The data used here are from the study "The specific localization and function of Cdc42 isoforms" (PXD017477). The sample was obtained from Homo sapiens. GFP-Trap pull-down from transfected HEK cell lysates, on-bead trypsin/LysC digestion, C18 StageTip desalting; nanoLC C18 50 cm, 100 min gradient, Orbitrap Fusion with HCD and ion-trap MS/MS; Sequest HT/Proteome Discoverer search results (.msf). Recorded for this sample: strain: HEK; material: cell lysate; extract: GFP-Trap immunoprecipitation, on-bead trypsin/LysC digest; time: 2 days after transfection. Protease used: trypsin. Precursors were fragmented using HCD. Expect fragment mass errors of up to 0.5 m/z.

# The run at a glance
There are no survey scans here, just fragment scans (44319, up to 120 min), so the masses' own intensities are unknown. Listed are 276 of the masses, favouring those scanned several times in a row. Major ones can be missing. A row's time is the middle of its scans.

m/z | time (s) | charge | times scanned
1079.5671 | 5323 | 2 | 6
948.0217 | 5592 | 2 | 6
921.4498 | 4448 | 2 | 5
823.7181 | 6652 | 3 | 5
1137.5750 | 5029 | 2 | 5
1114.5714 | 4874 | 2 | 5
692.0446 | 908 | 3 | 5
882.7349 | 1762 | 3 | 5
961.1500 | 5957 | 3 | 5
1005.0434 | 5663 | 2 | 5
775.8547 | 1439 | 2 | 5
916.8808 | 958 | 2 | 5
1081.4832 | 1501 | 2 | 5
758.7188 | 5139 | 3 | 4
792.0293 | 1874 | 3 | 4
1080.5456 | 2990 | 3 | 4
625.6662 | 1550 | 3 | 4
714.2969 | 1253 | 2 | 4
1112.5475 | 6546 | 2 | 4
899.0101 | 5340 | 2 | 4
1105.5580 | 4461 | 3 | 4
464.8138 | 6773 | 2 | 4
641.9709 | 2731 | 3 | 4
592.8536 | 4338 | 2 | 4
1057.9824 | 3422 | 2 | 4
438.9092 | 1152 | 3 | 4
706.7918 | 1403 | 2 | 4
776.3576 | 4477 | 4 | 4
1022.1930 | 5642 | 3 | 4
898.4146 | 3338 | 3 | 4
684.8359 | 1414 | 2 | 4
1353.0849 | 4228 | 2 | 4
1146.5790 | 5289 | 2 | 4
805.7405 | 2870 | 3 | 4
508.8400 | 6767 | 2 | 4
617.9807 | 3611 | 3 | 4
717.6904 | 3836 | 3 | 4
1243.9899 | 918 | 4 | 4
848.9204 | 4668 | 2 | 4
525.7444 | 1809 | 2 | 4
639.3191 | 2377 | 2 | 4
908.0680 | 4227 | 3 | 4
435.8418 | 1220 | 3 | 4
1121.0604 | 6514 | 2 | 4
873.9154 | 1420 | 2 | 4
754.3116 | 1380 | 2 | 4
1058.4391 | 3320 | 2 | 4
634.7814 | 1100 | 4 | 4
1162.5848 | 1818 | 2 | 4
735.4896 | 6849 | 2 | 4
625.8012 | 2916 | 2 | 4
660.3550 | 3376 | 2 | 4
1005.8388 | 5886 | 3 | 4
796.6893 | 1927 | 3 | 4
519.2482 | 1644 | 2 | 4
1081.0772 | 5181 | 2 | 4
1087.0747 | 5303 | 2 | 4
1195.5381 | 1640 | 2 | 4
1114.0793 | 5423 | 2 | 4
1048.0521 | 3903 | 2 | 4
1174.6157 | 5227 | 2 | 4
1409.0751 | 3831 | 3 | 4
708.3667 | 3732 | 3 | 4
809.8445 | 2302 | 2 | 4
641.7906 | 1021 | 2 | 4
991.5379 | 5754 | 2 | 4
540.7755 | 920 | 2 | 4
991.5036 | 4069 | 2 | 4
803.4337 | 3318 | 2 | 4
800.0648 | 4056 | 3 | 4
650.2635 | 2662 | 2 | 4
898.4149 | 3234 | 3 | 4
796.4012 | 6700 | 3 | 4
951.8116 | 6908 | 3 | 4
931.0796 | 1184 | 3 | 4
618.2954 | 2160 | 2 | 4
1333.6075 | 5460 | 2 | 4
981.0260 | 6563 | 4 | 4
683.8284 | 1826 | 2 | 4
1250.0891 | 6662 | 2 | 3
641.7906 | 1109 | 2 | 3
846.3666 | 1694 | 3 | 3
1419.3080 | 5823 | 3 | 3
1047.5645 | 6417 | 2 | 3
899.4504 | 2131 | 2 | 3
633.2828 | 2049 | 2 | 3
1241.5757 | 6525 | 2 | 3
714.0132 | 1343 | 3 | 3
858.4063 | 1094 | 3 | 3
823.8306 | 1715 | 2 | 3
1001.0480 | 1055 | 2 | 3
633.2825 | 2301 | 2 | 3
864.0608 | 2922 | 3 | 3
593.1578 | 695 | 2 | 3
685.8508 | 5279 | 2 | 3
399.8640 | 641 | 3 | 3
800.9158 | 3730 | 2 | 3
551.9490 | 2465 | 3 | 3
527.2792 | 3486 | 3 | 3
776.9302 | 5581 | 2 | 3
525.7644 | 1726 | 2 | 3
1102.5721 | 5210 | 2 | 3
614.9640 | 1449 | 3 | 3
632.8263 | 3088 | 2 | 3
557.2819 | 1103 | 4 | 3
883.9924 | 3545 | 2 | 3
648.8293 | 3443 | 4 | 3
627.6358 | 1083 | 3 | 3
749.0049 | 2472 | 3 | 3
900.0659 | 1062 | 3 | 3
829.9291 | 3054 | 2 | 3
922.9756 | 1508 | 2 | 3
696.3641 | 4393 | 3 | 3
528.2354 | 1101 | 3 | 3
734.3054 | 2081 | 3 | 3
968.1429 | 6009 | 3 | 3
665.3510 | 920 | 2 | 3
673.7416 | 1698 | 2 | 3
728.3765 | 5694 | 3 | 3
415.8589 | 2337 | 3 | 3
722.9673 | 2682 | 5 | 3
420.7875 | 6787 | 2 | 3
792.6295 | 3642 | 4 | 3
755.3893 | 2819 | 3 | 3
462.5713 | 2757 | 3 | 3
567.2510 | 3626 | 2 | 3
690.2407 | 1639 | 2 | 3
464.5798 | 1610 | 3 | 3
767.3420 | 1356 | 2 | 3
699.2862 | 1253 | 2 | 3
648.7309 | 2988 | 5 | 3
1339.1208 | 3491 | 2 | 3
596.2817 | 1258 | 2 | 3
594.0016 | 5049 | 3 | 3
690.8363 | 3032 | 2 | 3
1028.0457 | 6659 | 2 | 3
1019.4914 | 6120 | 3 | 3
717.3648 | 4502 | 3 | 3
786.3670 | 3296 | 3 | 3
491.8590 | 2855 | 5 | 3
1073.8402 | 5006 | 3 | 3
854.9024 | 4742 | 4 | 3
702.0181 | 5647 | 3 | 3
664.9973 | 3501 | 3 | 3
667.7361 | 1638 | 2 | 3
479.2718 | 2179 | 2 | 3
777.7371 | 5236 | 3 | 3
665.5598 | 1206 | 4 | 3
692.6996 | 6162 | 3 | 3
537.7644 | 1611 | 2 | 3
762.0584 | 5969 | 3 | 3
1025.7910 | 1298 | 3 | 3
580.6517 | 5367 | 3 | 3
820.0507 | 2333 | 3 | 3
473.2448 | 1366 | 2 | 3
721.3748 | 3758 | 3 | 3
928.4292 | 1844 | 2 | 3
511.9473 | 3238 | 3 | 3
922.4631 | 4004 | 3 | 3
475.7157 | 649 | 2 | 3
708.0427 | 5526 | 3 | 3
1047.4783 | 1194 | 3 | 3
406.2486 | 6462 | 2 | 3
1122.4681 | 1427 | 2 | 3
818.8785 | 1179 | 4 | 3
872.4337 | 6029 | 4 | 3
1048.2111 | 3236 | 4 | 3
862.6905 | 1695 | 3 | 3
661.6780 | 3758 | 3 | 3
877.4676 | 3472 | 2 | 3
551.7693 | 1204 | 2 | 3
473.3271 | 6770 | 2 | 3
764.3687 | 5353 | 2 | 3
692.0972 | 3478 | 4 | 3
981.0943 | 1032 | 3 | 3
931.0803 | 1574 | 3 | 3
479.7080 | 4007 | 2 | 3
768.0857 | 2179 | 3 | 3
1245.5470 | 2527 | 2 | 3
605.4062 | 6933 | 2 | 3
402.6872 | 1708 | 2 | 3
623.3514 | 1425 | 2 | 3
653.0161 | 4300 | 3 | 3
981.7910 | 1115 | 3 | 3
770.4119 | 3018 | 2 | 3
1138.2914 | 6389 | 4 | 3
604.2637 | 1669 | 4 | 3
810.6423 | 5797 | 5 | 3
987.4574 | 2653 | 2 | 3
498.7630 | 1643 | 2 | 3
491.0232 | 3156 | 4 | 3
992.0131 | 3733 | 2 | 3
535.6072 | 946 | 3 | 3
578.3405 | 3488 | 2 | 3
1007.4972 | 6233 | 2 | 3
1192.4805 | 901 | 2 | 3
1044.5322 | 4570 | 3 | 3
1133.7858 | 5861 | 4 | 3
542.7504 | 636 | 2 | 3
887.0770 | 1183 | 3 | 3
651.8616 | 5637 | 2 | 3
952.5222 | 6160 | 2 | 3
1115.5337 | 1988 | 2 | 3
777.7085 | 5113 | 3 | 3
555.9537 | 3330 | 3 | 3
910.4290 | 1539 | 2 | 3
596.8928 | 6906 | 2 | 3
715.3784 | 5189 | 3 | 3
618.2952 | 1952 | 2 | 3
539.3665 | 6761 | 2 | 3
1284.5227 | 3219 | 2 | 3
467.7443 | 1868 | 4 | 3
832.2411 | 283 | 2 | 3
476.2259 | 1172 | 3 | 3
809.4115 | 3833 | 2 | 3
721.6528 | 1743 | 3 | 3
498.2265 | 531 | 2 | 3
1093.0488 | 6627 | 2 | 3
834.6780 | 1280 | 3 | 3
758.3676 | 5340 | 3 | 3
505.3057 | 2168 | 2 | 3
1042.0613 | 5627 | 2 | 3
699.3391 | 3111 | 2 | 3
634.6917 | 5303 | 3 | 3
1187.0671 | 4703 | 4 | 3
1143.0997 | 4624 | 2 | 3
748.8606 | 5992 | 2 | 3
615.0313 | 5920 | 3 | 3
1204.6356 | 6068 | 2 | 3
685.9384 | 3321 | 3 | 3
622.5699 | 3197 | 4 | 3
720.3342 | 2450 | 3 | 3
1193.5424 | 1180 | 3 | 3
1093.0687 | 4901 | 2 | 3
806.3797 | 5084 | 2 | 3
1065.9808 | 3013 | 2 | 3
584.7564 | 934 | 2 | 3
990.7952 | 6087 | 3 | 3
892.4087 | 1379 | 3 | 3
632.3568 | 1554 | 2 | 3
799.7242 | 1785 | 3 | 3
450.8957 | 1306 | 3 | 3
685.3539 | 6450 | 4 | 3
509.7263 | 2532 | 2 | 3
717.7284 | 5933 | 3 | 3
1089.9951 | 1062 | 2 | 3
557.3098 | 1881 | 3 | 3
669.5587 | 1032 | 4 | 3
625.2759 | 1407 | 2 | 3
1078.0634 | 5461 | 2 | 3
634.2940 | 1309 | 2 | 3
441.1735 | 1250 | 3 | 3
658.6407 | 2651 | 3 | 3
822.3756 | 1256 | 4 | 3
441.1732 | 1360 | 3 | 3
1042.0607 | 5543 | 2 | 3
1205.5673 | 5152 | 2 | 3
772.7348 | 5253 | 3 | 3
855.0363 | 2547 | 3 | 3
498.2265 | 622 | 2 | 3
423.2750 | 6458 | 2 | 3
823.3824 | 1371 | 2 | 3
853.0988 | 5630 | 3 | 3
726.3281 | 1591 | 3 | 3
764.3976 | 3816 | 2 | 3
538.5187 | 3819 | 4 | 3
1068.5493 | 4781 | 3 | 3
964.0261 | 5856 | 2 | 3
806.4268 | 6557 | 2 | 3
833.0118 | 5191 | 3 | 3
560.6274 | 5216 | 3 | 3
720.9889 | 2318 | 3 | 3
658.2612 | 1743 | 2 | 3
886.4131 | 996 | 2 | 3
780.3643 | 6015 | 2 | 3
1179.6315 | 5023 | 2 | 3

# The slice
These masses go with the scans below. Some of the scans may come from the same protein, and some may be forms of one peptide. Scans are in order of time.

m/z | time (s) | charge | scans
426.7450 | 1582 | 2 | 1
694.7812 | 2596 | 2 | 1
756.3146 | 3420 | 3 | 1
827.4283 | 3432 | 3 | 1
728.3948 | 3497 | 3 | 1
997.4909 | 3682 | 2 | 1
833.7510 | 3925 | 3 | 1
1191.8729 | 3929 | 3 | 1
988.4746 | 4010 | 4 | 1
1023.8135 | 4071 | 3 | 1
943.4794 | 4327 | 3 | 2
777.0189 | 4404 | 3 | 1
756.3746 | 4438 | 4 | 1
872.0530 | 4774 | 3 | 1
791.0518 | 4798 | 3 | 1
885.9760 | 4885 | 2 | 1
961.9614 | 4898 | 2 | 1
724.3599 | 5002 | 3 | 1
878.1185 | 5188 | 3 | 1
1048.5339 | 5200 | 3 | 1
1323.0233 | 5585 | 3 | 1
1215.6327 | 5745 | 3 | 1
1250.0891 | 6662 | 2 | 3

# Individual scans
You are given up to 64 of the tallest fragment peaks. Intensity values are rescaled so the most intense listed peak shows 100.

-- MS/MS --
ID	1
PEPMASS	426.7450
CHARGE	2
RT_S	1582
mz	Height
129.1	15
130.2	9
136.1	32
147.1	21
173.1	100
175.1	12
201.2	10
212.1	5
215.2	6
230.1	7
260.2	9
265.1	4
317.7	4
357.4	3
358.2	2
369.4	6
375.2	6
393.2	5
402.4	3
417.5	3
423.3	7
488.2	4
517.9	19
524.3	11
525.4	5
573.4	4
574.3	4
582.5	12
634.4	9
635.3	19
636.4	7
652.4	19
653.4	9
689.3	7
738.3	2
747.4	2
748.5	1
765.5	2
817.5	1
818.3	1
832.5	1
Fragment annotation: 147.1 -> y1; 260.2 -> y2; 423.3 -> y3; 524.3 -> y4; 652.4 -> y5; 765.5 -> y6; 201.2 -> b2; 129.1 -> y1-18; 634.4 -> y5-18; 635.3 -> y5-17; 317.7 -> y5-18(2+); 689.3 -> b6-17; 173.1 -> a2; 402.4 -> a4; 136.1 -> imm(Y); 525.4 -> y4 isotope; 636.4 -> y5-17 isotope; 653.4 -> y5 isotope
Rank 1: SLQTYLK
Estimated probability: 98%

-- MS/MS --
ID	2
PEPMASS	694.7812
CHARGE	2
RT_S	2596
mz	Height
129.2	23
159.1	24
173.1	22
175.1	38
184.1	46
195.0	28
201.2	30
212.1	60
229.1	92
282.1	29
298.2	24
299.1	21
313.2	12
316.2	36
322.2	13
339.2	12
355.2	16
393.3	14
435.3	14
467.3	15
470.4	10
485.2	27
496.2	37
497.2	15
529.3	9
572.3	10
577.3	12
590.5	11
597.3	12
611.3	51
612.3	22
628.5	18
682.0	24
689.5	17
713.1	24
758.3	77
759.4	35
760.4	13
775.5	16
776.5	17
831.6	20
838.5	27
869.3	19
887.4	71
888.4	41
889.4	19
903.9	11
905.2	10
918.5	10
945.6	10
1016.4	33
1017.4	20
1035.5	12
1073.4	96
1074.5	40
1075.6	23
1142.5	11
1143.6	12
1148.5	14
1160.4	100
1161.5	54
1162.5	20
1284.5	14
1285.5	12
Fragment annotation: 175.1 -> y1; 322.2 -> y2; 393.3 -> y3; 496.2 -> y4; 611.3 -> y5; 758.3 -> y6; 887.4 -> y7; 1016.4 -> y8; 1073.4 -> y9; 1160.4 -> y10; 229.1 -> b2; 316.2 -> b3; 869.3 -> y7-18; 1142.5 -> y10-18; 212.1 -> b2-17; 298.2 -> b3-18; 355.2 -> b4-18; 485.2 -> b5-17; 201.2 -> a2; 497.2 -> y4 isotope; 612.3 -> y5 isotope; 759.4 -> y6 isotope; 888.4 -> y7 isotope; 1017.4 -> y8 isotope; 1074.5 -> y9 isotope; 1161.5 -> y10 isotope
Rank 1: NNSGEEFDCAFR
Estimated probability: 90%

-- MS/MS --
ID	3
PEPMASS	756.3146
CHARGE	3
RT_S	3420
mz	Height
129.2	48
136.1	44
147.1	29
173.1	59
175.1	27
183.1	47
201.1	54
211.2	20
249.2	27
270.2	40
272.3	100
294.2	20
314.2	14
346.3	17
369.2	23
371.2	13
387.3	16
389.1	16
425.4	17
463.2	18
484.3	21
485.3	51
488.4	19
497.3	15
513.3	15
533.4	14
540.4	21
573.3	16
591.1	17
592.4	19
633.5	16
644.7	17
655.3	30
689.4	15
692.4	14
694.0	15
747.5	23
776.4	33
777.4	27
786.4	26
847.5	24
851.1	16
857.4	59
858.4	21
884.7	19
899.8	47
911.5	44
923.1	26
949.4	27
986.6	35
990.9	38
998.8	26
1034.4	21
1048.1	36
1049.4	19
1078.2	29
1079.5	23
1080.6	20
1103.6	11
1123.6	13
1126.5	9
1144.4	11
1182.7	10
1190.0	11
Fragment annotation: 147.1 -> y1; 425.4 -> y3; 540.4 -> y4; 655.3 -> y5; 786.4 -> y6; 857.4 -> y7; 986.6 -> y8; 1144.4 -> y10; 884.7 -> y15(2+); 201.1 -> b2; 1123.6 -> b10; 129.2 -> y1-18; 183.1 -> b2-18; 270.2 -> b3-18; 173.1 -> a2; 136.1 -> imm(Y); 858.4 -> y7 isotope
Rank 1: ISSPDYKDCNSAEAMDDFMK
Estimated probability: 90%

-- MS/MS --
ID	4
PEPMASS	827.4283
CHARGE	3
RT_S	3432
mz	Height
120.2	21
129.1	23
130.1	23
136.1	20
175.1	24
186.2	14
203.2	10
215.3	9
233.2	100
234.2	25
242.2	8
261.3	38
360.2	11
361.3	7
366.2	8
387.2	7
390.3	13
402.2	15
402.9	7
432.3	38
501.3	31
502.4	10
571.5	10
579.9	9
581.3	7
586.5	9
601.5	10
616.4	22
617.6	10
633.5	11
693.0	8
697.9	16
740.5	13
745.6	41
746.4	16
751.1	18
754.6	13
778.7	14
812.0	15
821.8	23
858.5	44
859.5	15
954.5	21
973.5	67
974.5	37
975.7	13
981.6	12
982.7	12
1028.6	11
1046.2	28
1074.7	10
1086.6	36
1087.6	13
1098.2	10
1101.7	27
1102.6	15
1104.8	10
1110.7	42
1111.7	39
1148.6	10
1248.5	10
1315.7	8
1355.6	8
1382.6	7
Fragment annotation: 175.1 -> y1; 402.2 -> y3; 501.3 -> y4; 616.4 -> y5; 858.5 -> y7; 973.5 -> y8; 1086.6 -> y9; 1315.7 -> y11; 1046.2 -> y17(2+); 1110.7 -> y18(2+); 778.7 -> y19(3+); 261.3 -> b2; 390.3 -> b3; 754.6 -> b12(2+); 812.0 -> b13(2+); 1101.7 -> y18-18(2+); 1148.6 -> b9-17; 233.2 -> a2; 697.9 -> b11(2+) or y17(3+); 745.6 -> y6 or b12-18(2+); 981.6 -> y16(2+) or b16-18(2+); 821.8 -> precursor-18(3+); 502.4 -> y4 isotope; 617.6 -> y5 isotope; 859.5 -> y7 isotope; 974.5 -> y8 isotope; 1087.6 -> y9 isotope
Rank 1: FIEENKEKFTQLDLEDVQVR
Estimated probability: 99%

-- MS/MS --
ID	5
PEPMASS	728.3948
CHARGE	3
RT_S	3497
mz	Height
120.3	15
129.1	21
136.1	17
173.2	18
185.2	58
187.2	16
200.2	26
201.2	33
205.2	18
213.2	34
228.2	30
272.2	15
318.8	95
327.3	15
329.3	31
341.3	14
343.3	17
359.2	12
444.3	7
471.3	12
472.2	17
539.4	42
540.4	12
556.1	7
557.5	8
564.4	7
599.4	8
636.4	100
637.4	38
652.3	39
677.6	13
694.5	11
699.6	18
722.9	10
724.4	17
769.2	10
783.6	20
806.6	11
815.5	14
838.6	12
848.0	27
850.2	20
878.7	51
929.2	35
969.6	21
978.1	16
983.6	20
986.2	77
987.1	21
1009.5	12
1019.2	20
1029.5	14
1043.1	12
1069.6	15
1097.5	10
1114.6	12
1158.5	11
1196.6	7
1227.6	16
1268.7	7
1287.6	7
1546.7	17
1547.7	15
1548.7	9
Fragment annotation: 343.3 -> y3; 471.3 -> y4; 599.4 -> y5; 783.6 -> y7; 969.6 -> y9; 1268.7 -> y12; 699.6 -> y13(2+); 806.6 -> y15(2+); 850.2 -> y16(2+); 878.7 -> y17(2+); 929.2 -> y18(2+); 986.2 -> y19(2+); 213.2 -> b2; 327.3 -> b3; 228.2 -> y2-18; 694.5 -> y6-18; 1097.5 -> b11-18; 1196.6 -> b12-18; 848.0 -> b17-18(2+); 185.2 -> a2
Rank 1: VLNTGSDVEEAVADALKKPAR
Estimated probability: 99%

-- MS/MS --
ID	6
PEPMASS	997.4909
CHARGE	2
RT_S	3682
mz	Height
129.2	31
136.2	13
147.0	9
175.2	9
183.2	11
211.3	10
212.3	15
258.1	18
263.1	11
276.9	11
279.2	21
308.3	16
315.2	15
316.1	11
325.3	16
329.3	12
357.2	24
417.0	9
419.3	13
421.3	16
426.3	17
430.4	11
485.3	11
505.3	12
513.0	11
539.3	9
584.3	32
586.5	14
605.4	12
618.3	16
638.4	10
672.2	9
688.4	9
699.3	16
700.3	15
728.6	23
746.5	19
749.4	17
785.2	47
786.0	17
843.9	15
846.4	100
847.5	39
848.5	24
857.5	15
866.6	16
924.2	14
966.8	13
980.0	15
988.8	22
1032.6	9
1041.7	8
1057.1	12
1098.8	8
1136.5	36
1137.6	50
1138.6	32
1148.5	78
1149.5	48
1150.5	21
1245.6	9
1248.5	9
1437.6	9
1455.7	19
Fragment annotation: 263.1 -> y2; 426.3 -> y3; 539.3 -> y4; 749.4 -> y6; 846.4 -> y7; 1248.5 -> y11; 505.3 -> b5; 618.3 -> b6; 746.5 -> b7; 1148.5 -> b11; 1245.6 -> b12; 1455.7 -> b14; 785.2 -> b15(2+); 866.6 -> b16(2+); 924.2 -> b17(2+); 183.2 -> b2-17; 728.6 -> b14(2+) or b7-18; 988.8 -> precursor-18(2+); 136.2 -> imm(Y); 847.5 -> y7 isotope; 1149.5 -> b11 isotope
Rank 1: KAASFLKDDGDPPLLYDE
Estimated probability: 99%

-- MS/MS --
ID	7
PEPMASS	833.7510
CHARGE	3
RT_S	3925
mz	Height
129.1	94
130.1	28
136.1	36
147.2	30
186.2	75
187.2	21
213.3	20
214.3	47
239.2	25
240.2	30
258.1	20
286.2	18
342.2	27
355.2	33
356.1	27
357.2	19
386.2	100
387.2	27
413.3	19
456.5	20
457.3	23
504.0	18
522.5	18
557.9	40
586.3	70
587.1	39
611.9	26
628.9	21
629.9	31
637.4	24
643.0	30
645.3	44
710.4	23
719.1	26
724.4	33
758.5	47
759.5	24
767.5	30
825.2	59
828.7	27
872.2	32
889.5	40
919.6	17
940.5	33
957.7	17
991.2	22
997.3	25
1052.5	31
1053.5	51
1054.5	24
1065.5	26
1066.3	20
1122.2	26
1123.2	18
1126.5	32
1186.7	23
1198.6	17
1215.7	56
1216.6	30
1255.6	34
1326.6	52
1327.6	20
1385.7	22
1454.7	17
Fragment annotation: 147.2 -> y1; 386.2 -> y4; 645.3 -> y6; 758.5 -> y7; 889.5 -> y8; 1052.5 -> y9; 1215.7 -> y10; 1385.7 -> y12; 991.2 -> y19(2+); 1122.2 -> y21(2+); 522.5 -> b10(2+); 557.9 -> b11(2+); 586.3 -> b12(2+); 643.0 -> b13(2+); 724.4 -> b14(2+); 1198.6 -> y10-17; 239.2 -> b2-18; 240.2 -> b2-17; 129.1 -> y1-18 or b2(2+); 136.1 -> imm(Y); 387.2 -> y4 isotope; 759.5 -> y7 isotope; 1216.6 -> y10 isotope
Rank 1: KQYVGAAHGMAGIYYMLMQPAAK
Estimated probability: 99%

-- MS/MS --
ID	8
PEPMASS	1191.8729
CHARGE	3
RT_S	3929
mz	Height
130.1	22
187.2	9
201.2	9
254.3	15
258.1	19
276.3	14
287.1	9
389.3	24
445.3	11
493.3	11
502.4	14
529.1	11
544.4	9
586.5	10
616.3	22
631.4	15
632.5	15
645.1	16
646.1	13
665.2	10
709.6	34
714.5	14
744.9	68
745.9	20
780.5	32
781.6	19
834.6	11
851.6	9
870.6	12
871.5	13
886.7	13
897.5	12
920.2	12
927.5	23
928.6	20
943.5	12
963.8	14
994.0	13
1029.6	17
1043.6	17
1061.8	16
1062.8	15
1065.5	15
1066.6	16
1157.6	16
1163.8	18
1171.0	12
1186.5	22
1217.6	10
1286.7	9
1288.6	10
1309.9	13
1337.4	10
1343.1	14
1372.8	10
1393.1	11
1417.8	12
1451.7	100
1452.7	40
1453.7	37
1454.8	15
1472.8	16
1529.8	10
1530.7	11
Fragment annotation: 276.3 -> y2; 389.3 -> y3; 502.4 -> y4; 631.4 -> y5; 870.6 -> y8; 927.5 -> y9; 1157.6 -> y11; 1286.7 -> y12; 1529.8 -> y15; 1043.6 -> y22(2+); 254.3 -> b2; 616.3 -> b5; 871.5 -> b8; 1217.6 -> b11; 1288.6 -> b12; 645.1 -> b12(2+); 709.6 -> b13(2+); 744.9 -> b14(2+); 780.5 -> b15(2+); 851.6 -> b17(2+); 130.1 -> y1-17; 1530.7 -> y15 isotope
Rank 1: RPQFSPTGDCQAEAAAAANGTGGEEDDGPAAELLEK
Estimated probability: 90%

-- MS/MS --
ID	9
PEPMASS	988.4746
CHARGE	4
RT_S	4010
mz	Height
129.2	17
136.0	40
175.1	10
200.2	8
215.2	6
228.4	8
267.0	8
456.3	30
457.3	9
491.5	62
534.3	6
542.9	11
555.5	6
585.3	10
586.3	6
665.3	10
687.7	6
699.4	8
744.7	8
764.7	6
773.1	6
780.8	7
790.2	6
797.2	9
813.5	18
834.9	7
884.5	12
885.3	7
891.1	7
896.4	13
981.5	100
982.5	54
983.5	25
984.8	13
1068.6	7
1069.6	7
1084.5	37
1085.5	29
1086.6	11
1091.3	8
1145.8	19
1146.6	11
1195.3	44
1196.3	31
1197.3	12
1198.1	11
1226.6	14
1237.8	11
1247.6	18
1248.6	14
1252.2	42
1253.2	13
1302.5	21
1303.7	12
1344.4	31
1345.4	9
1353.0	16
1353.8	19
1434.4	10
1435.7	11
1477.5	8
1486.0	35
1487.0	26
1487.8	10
Fragment annotation: 175.1 -> y1; 456.3 -> y4; 585.3 -> y5; 699.4 -> y6; 813.5 -> y7; 884.5 -> y8; 981.5 -> y9; 491.5 -> y9(2+); 1084.5 -> y10; 542.9 -> y10(2+); 1247.6 -> y11; 687.7 -> y19(3+); 1226.6 -> b11; 780.8 -> b14(2+); 1145.8 -> b21(2+); 1195.3 -> b22(2+); 797.2 -> b22(3+); 834.9 -> b23(3+); 1302.5 -> b24(2+); 1353.0 -> b25(2+); 1434.4 -> b26(2+); 1486.0 -> b27(2+); 215.2 -> a2; 136.0 -> imm(Y); 457.3 -> y4 isotope; 885.3 -> y8 isotope; 982.5 -> y9 isotope; 1085.5 -> y10 isotope; 1248.6 -> y11 isotope
Rank 1: ELGLREENEGVYNGSWGGRGEVITTYCPANNEPIAR
Estimated probability: 90%

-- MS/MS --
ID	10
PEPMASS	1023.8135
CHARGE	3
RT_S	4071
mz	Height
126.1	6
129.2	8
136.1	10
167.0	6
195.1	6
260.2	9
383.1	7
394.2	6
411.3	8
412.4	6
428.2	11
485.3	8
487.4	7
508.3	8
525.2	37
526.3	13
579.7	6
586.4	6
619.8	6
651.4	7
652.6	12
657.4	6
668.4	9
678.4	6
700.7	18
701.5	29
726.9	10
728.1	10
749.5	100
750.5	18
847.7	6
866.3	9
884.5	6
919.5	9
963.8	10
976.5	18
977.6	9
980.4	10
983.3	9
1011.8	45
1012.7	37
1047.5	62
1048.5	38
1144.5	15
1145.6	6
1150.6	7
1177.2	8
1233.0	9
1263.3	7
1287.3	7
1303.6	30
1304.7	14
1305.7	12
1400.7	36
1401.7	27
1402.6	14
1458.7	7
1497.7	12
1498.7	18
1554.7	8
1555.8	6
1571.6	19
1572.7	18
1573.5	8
Fragment annotation: none made
Rank 1: no peptide assigned

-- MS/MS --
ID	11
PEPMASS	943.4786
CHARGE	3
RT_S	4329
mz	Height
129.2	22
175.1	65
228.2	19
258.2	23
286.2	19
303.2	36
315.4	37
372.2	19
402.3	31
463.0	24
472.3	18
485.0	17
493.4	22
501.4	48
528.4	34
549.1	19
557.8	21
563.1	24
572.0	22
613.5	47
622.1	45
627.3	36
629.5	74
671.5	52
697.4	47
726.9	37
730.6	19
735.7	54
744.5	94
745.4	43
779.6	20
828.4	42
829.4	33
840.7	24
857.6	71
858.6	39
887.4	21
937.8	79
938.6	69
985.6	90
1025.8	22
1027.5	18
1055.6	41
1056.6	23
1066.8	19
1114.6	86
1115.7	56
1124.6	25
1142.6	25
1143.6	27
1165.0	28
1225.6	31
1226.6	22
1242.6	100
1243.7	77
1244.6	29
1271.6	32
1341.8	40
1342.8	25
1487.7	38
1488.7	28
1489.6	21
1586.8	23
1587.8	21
Fragment annotation: 697.4 -> y6; 1242.6 -> y11; 622.1 -> y11(2+); 1487.7 -> y13; 744.5 -> y13(2+); 1027.5 -> y18(2+); 1114.6 -> b10; 671.5 -> b12(2+); 1586.8 -> b14; 1066.8 -> b19(2+); 129.2 -> y1-18; 1225.6 -> y11-17; 1142.6 -> y20-18(2+); 557.8 -> b10(2+) or y10(2+); 1341.8 -> b24(2+) or b12; 937.8 -> precursor-18(3+); 1115.7 -> b10 isotope; 1226.6 -> y11-17 isotope; 1243.7 -> y11 isotope; 1488.7 -> y13 isotope; 1587.8 -> b14 isotope
Rank 1: QADIVTFPEINLMNESSELHTQLAK
Estimated probability: 45%

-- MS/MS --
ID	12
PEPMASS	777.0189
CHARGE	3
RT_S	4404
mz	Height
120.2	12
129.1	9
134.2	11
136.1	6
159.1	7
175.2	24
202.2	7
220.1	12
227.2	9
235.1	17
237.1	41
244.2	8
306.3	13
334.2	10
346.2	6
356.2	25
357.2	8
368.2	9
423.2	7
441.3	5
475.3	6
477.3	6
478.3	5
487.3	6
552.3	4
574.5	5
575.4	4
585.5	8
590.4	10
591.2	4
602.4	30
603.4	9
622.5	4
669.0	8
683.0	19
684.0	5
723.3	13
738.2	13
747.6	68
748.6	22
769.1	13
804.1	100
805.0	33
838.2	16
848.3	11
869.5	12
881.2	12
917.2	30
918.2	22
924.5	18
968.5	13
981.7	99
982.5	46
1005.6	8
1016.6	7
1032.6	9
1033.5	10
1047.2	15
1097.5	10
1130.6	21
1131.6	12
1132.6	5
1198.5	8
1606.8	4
Fragment annotation: 134.2 -> y1; 237.1 -> y2; 368.2 -> y3; 723.3 -> y6; 602.4 -> b5; 869.5 -> b8; 1016.6 -> b9; 1130.6 -> b10; 683.0 -> b12(2+); 747.6 -> b13(2+); 1606.8 -> b14; 804.1 -> b14(2+); 917.2 -> b16(2+); 981.7 -> b17(2+); 1047.2 -> b18(2+); 129.1 -> a1; 475.3 -> a4; 574.5 -> a5; 120.2 -> imm(F); 603.4 -> b5 isotope; 1131.6 -> b10 isotope
Rank 1: RQMSVPGIFNPHEIPEEMCD
Estimated probability: 90%

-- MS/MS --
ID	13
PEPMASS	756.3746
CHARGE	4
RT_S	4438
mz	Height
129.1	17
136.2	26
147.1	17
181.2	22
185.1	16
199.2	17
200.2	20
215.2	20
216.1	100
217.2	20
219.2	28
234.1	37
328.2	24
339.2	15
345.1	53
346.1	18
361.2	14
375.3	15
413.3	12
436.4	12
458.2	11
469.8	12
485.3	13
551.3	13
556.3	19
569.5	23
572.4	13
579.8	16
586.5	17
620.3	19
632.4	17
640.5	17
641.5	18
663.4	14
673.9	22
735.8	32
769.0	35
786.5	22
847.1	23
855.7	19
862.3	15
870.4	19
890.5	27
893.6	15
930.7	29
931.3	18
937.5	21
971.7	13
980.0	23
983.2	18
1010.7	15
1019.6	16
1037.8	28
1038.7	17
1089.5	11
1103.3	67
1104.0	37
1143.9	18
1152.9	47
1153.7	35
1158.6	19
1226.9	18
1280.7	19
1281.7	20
Fragment annotation: 147.1 -> y1; 620.3 -> y5; 870.4 -> y7; 1280.7 -> y11; 786.5 -> y13(2+); 930.7 -> y16(2+); 980.0 -> y17(2+); 1037.8 -> y18(2+); 1103.3 -> y19(2+); 735.8 -> y19(3+); 1152.9 -> y20(2+); 769.0 -> y20(3+); 893.6 -> y23(3+); 216.1 -> b2; 345.1 -> b3; 458.2 -> b4; 572.4 -> b5; 129.1 -> y1-18; 328.2 -> b3-17; 136.2 -> imm(Y)
Rank 1: SQELNFVMDVNSSKYPSLLLHSQEEK
Estimated probability: 99%

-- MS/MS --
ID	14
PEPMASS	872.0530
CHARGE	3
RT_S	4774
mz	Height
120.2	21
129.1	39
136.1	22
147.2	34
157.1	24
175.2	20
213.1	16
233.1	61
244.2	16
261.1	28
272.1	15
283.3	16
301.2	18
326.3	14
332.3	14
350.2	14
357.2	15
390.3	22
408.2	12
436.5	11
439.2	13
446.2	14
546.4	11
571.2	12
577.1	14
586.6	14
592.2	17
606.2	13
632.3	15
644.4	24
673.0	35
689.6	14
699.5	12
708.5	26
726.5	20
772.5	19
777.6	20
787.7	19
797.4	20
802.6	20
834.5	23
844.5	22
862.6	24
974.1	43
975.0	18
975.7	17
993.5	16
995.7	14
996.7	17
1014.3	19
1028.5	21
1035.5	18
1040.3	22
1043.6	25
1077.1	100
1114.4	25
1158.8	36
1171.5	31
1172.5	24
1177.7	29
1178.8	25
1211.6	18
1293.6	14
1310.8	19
Fragment annotation: 147.2 -> y1; 726.5 -> y6; 797.4 -> y7; 1043.6 -> y9; 1171.5 -> y10; 974.1 -> y17(2+); 1177.7 -> y20(2+); 261.1 -> b2; 1035.5 -> b8; 644.4 -> b10(2+); 673.0 -> b11(2+); 996.7 -> b17(2+); 129.1 -> y1-18; 233.1 -> a2; 390.3 -> b3 or y3-17; 120.2 -> imm(F)
Rank 1: LFEFMHETHDGVQDMACDTFIK
Estimated probability: 90%

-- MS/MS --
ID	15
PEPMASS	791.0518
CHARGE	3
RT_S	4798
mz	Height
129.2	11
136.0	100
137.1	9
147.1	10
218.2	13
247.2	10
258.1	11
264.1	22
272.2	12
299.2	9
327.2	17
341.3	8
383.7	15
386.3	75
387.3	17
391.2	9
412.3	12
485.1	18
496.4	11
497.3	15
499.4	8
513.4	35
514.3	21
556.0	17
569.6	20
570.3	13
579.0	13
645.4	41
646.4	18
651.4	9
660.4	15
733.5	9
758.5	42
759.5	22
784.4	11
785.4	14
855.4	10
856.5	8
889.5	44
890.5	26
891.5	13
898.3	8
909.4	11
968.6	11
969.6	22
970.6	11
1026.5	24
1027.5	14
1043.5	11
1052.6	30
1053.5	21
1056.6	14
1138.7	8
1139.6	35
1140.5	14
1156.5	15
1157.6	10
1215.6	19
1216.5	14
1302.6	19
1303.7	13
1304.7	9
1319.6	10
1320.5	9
Against scan 7, this peptide measures about 128.10 Da lighter. The peaks in common include that scan's y1, y4, y6, y7, y8, y9 and y10. Shifted by that mass, divided by the ion's charge: that scan's b13(2+) to 579.0 (b12(2+) here), b14(2+) to 660.4 (b13(2+) here).
Fragment annotation: 147.1 -> y1; 218.2 -> y2; 386.3 -> y4; 514.3 -> y5; 645.4 -> y6; 758.5 -> y7; 889.5 -> y8; 1052.6 -> y9; 1215.6 -> y10; 391.2 -> b3; 784.4 -> b8; 1043.5 -> b11; 1156.5 -> b12; 579.0 -> b12(2+); 1319.6 -> b13; 660.4 -> b13(2+); 129.2 -> y1-18; 272.2 -> y3-17; 496.4 -> y5-18; 497.3 -> y5-17; 898.3 -> b9-17; 513.4 -> b11-18(2+); 1138.7 -> b12-18; 651.4 -> b13-18(2+); 264.1 -> a2; 136.0 -> imm(Y); 387.3 -> y4 isotope; 646.4 -> y6 isotope; 759.5 -> y7 isotope; 890.5 -> y8 isotope; 1053.5 -> y9 isotope; 1157.6 -> b12 isotope; 1216.5 -> y10 isotope; 1320.5 -> b13 isotope
Rank 1: QYVGAAHGMAGIYYMLMQPAAK
Estimated probability: 99%

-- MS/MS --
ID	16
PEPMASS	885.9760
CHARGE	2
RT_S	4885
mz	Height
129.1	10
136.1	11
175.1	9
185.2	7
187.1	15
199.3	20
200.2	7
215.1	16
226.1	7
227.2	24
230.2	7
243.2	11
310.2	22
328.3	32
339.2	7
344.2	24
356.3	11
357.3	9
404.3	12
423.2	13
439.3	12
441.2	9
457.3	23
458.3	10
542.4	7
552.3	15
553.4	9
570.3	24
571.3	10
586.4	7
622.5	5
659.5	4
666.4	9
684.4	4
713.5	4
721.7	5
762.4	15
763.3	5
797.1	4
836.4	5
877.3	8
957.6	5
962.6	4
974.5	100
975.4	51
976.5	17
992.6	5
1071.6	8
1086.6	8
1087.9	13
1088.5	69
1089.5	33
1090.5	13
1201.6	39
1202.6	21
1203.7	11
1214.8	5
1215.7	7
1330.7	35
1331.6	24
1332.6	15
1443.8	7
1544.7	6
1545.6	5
Fragment annotation: 175.1 -> y1; 404.3 -> y3; 659.5 -> y6; 762.4 -> y7; 439.3 -> y8(2+); 974.5 -> y9; 1088.5 -> y10; 1201.6 -> y11; 1330.7 -> y12; 1443.8 -> y13; 1544.7 -> y14; 227.2 -> b2; 328.3 -> b3; 441.2 -> b4; 570.3 -> b5; 1071.6 -> y10-17; 713.5 -> y13-18(2+); 310.2 -> b3-18; 423.2 -> b4-18; 552.3 -> b5-18; 992.6 -> b9-17; 199.3 -> a2; 542.4 -> a5; 877.3 -> precursor-18(2+); 763.3 -> y7 isotope; 975.4 -> y9 isotope; 1089.5 -> y10 isotope; 1202.6 -> y11 isotope; 1331.6 -> y12 isotope; 1545.6 -> y14 isotope
Rank 1: LITIEINPDCAAITQR
Estimated probability: 90%

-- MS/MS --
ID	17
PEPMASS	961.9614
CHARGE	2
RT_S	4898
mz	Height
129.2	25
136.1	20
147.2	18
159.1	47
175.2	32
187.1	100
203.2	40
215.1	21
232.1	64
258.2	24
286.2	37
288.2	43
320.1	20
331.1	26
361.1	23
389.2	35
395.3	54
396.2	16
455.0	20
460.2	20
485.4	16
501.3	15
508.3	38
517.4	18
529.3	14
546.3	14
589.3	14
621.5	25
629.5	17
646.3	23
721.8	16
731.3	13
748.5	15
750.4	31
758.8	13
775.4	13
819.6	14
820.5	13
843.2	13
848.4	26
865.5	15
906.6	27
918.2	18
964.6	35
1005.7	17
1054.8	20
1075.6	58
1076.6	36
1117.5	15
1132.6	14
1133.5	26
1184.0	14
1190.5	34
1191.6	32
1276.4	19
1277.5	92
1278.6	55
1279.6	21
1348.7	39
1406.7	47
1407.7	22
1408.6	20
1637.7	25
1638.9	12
Fragment annotation: 175.2 -> y1; 232.1 -> y2; 395.3 -> y3; 508.3 -> y4; 621.5 -> y5; 750.4 -> y6; 865.5 -> y7; 1075.6 -> y9; 1190.5 -> y10; 1277.5 -> y11; 1406.7 -> y12; 1637.7 -> y14; 819.6 -> y14(2+); 187.1 -> b2; 286.2 -> b3; 389.2 -> b4; 517.4 -> b5; 646.3 -> b6; 215.1 -> y2-17; 529.3 -> y9-18(2+); 159.1 -> a2; 258.2 -> a3; 361.1 -> a4; 848.4 -> b8 or y7-17; 136.1 -> imm(Y); 396.2 -> y3 isotope; 1076.6 -> y9 isotope; 1191.6 -> y10 isotope; 1278.6 -> y11 isotope; 1407.7 -> y12 isotope
Rank 1: SVVCQESDLPDELLYGR
Estimated probability: 90%

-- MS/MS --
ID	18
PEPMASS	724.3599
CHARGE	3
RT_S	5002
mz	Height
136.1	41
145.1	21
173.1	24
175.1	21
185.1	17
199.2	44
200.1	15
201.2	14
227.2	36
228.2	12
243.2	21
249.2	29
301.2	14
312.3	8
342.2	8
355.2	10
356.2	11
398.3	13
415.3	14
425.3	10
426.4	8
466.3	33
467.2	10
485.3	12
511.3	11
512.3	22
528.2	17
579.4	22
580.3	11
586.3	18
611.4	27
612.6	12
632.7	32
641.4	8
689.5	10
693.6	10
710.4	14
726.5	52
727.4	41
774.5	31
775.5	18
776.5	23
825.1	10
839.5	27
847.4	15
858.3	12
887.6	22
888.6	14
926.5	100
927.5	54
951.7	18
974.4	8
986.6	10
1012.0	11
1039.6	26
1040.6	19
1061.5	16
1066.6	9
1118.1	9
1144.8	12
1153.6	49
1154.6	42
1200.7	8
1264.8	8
Fragment annotation: 175.1 -> y1; 145.1 -> y2(2+); 485.3 -> y4; 243.2 -> y4(2+); 641.4 -> y5; 528.2 -> y9(2+); 579.4 -> y10(2+); 774.5 -> y14(2+); 825.1 -> y15(2+); 710.4 -> b6; 926.5 -> b8; 136.1 -> imm(Y); 927.5 -> b8 isotope
Rank 1: MVYQTSLCSCSVNIRVPNR with an M+1 precursor
Estimated probability: 80%

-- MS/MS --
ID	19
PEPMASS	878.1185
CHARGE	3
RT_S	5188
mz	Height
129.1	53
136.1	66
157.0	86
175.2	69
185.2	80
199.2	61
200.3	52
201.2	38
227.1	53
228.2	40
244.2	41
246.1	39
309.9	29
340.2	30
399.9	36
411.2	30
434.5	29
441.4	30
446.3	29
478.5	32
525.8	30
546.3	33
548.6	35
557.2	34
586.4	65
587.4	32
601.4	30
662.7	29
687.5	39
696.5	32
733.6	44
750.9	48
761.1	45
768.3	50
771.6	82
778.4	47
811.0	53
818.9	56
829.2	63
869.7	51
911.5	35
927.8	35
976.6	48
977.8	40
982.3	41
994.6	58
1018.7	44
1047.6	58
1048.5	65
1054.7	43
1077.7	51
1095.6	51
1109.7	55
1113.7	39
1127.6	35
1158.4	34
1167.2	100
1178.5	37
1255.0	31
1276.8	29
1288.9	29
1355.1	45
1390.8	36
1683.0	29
Fragment annotation: 976.6 -> y9; 1047.6 -> y10; 1276.8 -> y12; 1390.8 -> y14; 244.2 -> b2; 768.3 -> b7; 441.4 -> b8(2+); 994.6 -> b9; 1095.6 -> b10; 548.6 -> b10(2+); 829.2 -> b16(2+); 129.1 -> y1-18
Rank 1: NERPDGVLLTFGGQTALNCGVELTK
Estimated probability: 90%

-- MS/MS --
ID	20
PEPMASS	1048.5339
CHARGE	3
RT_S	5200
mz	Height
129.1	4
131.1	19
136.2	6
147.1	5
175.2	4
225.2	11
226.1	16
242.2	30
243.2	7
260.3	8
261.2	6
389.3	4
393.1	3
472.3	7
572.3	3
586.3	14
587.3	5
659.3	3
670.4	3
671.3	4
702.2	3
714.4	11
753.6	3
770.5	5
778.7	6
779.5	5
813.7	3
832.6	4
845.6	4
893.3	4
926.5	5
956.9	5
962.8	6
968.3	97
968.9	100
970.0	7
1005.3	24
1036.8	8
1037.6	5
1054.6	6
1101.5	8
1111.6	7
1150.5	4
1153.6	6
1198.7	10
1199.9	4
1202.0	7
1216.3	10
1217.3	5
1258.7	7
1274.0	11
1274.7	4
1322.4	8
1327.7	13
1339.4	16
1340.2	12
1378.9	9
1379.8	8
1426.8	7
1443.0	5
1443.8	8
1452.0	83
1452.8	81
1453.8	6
Fragment annotation: 147.1 -> y1; 260.3 -> y2; 131.1 -> y2(2+); 572.3 -> y5; 659.3 -> y6; 845.6 -> y7; 778.7 -> y13(2+); 1036.8 -> y18(2+); 1216.3 -> y21(2+); 1274.0 -> y22(2+); 1339.4 -> y23(2+); 1452.0 -> y25(2+); 968.3 -> y25(3+); 1322.4 -> b23(2+); 1378.9 -> b24(2+); 129.1 -> y1-18; 225.2 -> b2-17; 1054.6 -> b9-18; 242.2 -> b2 or y2-18; 1005.3 -> y26-18(3+) or y26-17(3+)
Rank 1: IQPQMDMVEKESGDREALQLWSALQLK
Estimated probability: 99%

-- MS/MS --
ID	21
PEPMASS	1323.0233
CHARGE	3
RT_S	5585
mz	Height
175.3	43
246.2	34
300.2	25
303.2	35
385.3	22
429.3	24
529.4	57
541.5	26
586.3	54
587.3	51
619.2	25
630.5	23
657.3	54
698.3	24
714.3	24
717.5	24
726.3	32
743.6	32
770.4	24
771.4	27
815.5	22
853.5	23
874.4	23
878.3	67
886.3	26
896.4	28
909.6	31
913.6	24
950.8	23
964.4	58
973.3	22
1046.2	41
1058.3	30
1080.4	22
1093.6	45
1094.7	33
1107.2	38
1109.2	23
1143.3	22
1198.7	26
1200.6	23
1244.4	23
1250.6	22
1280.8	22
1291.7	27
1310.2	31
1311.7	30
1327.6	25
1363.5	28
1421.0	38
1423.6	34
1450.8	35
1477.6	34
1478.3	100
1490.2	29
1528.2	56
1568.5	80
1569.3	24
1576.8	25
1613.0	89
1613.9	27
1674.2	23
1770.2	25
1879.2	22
Fragment annotation: 175.3 -> y1; 303.2 -> y2; 529.4 -> y4; 657.3 -> y5; 770.4 -> y6; 1093.6 -> y9; 853.5 -> y15(2+); 1200.6 -> y21(2+); 1421.0 -> y26(2+); 1478.3 -> y27(2+); 1528.2 -> y28(2+); 1613.0 -> y30(2+); 1770.2 -> y33(2+); 300.2 -> b3; 429.3 -> b4; 630.5 -> b6; 743.6 -> b7; 913.6 -> b9; 726.3 -> b7-17; 896.4 -> b9-17; 1568.5 -> y29-18(2+) or b16; 1094.7 -> y9 isotope
Rank 1: GELESNLAVVNGANISVIQHESPADVQ[Deamidated]TPLIIQPEQR
Estimated probability: 50%
Not ruled out: GELESNLAVVN[Deamidated]GANISVIQHESPADVQTPLIIQPEQR, 20%; GELESNLAVVNGANISVIQHESPADVQTPLIIQPEQR with an M+1 precursor, 5%

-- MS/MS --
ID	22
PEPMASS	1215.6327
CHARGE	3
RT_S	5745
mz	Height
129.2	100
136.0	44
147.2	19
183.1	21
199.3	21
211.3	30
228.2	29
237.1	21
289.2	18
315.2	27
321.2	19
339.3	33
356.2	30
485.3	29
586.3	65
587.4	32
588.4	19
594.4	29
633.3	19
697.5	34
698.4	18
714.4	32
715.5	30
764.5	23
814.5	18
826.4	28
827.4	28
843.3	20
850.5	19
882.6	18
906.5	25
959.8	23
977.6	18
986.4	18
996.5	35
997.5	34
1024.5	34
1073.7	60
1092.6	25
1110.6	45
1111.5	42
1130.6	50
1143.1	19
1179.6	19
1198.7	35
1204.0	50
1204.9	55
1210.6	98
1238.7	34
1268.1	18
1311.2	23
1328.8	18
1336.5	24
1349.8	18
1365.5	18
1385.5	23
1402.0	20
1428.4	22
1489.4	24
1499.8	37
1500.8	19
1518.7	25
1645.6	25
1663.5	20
Fragment annotation: 147.2 -> y1; 594.4 -> y6; 697.5 -> y7; 826.4 -> y8; 996.5 -> y10; 1110.6 -> y11; 1238.7 -> y12; 1499.8 -> y14; 1645.6 -> y29(2+); 228.2 -> b2; 356.2 -> b3; 764.5 -> b13(2+); 959.8 -> b16(2+); 1024.5 -> b17(2+); 1073.7 -> b18(2+); 1130.6 -> b19(2+); 1204.0 -> b20(2+); 1268.1 -> b21(2+); 129.2 -> y1-18; 1092.6 -> y11-18; 339.3 -> b3-17; 136.0 -> imm(Y); 698.4 -> y7 isotope; 1500.8 -> y14 isotope
Rank 1: LNKPFLFDTKPLIVQYEVNFQNGIECGGAYVK
Estimated probability: 90%

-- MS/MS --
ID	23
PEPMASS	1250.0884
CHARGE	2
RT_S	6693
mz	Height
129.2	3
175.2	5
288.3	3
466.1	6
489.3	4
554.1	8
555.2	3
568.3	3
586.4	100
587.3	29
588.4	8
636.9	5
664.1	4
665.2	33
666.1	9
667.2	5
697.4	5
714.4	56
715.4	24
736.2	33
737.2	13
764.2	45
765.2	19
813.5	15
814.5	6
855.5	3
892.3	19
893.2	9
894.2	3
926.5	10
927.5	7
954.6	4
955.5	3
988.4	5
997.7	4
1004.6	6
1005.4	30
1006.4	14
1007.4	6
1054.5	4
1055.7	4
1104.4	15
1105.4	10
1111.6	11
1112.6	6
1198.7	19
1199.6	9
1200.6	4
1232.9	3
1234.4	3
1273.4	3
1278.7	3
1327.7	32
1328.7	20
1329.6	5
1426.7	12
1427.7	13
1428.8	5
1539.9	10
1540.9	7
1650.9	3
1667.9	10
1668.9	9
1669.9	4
Fragment annotation: 175.2 -> y1; 736.2 -> y5; 892.3 -> y6; 1005.4 -> y7; 1327.7 -> y10; 764.2 -> b6-18; 737.2 -> y5 isotope; 893.2 -> y6 isotope; 1006.4 -> y7 isotope; 1328.7 -> y10 isotope
Rank 1: QNYMMNFSRQHGLRHFYNR
Estimated probability: 90%

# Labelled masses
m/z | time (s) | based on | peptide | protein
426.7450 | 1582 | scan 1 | SLQTYLK | CLASP2
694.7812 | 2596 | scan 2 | NNSGEEFDCAFR | NSUN2
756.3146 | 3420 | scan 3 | ISSPDYKDCNSAEAMDDFMK | PFKFB3
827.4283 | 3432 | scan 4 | FIEENKEKFTQLDLEDVQVR | SMC4
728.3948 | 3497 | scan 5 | VLNTGSDVEEAVADALKKPAR | CLASP2
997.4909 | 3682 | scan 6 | KAASFLKDDGDPPLLYDE | RIOK3
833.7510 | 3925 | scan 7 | KQYVGAAHGMAGIYYMLMQPAAK | LANCL2
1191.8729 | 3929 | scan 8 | RPQFSPTGDCQAEAAAAANGTGGEEDDGPAAELLEK | HEATR3
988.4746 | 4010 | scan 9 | ELGLREENEGVYNGSWGGRGEVITTYCPANNEPIAR | ALDH7A1
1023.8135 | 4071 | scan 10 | unlabelled | -
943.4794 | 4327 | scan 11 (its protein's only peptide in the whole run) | QADIVTFPEINLMNESSELHTQLAK (only a guess) | SYNE1, if the peptide is right (rests on one peptide)
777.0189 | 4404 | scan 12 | RQMSVPGIFNPHEIPEEMCD | XPO1
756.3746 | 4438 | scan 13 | SQELNFVMDVNSSKYPSLLLHSQEEK | ANKHD1
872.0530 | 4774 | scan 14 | LFEFMHETHDGVQDMACDTFIK | XPO1
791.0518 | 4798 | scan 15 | QYVGAAHGMAGIYYMLMQPAAK | LANCL2
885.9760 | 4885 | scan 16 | LITIEINPDCAAITQR | COMT
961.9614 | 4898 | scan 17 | SVVCQESDLPDELLYGR | LANCL2
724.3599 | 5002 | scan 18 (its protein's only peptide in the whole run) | MVYQTSLCSCSVNIRVPNR with an M+1 precursor (uncertain) | MRPL1, if the peptide is right (rests on one peptide)
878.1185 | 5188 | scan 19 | NERPDGVLLTFGGQTALNCGVELTK | CAD
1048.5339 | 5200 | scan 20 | IQPQMDMVEKESGDREALQLWSALQLK | FN3KRP
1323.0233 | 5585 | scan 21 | GELESNLAVVNGANISVIQHESPADVQ[Deamidated]TPLIIQPEQR (uncertain) | BIRC6, if the peptide is right
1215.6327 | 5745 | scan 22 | LNKPFLFDTKPLIVQYEVNFQNGIECGGAYVK | CANX
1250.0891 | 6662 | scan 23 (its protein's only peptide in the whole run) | QNYMMNFSRQHGLRHFYNR | RELN (rests on one peptide)

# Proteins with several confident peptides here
- Scans 1 and 5: 2 peptides of CLIP-associating protein 2 (CLASP2, O75122). These scans cover residues 303-309 and 591-611 of its 1294 residues.
- Scans 7, 15 and 17: 3 peptides of LanC-like protein 2 (LANCL2, Q9NS86). These scans cover residues 184-200 and 257-279 of its 450 residues.
- Scans 12 and 14: 2 peptides of Exportin-1 (XPO1, O14980). These scans cover residues 569-590 and 1052-1071 of its 1071 residues.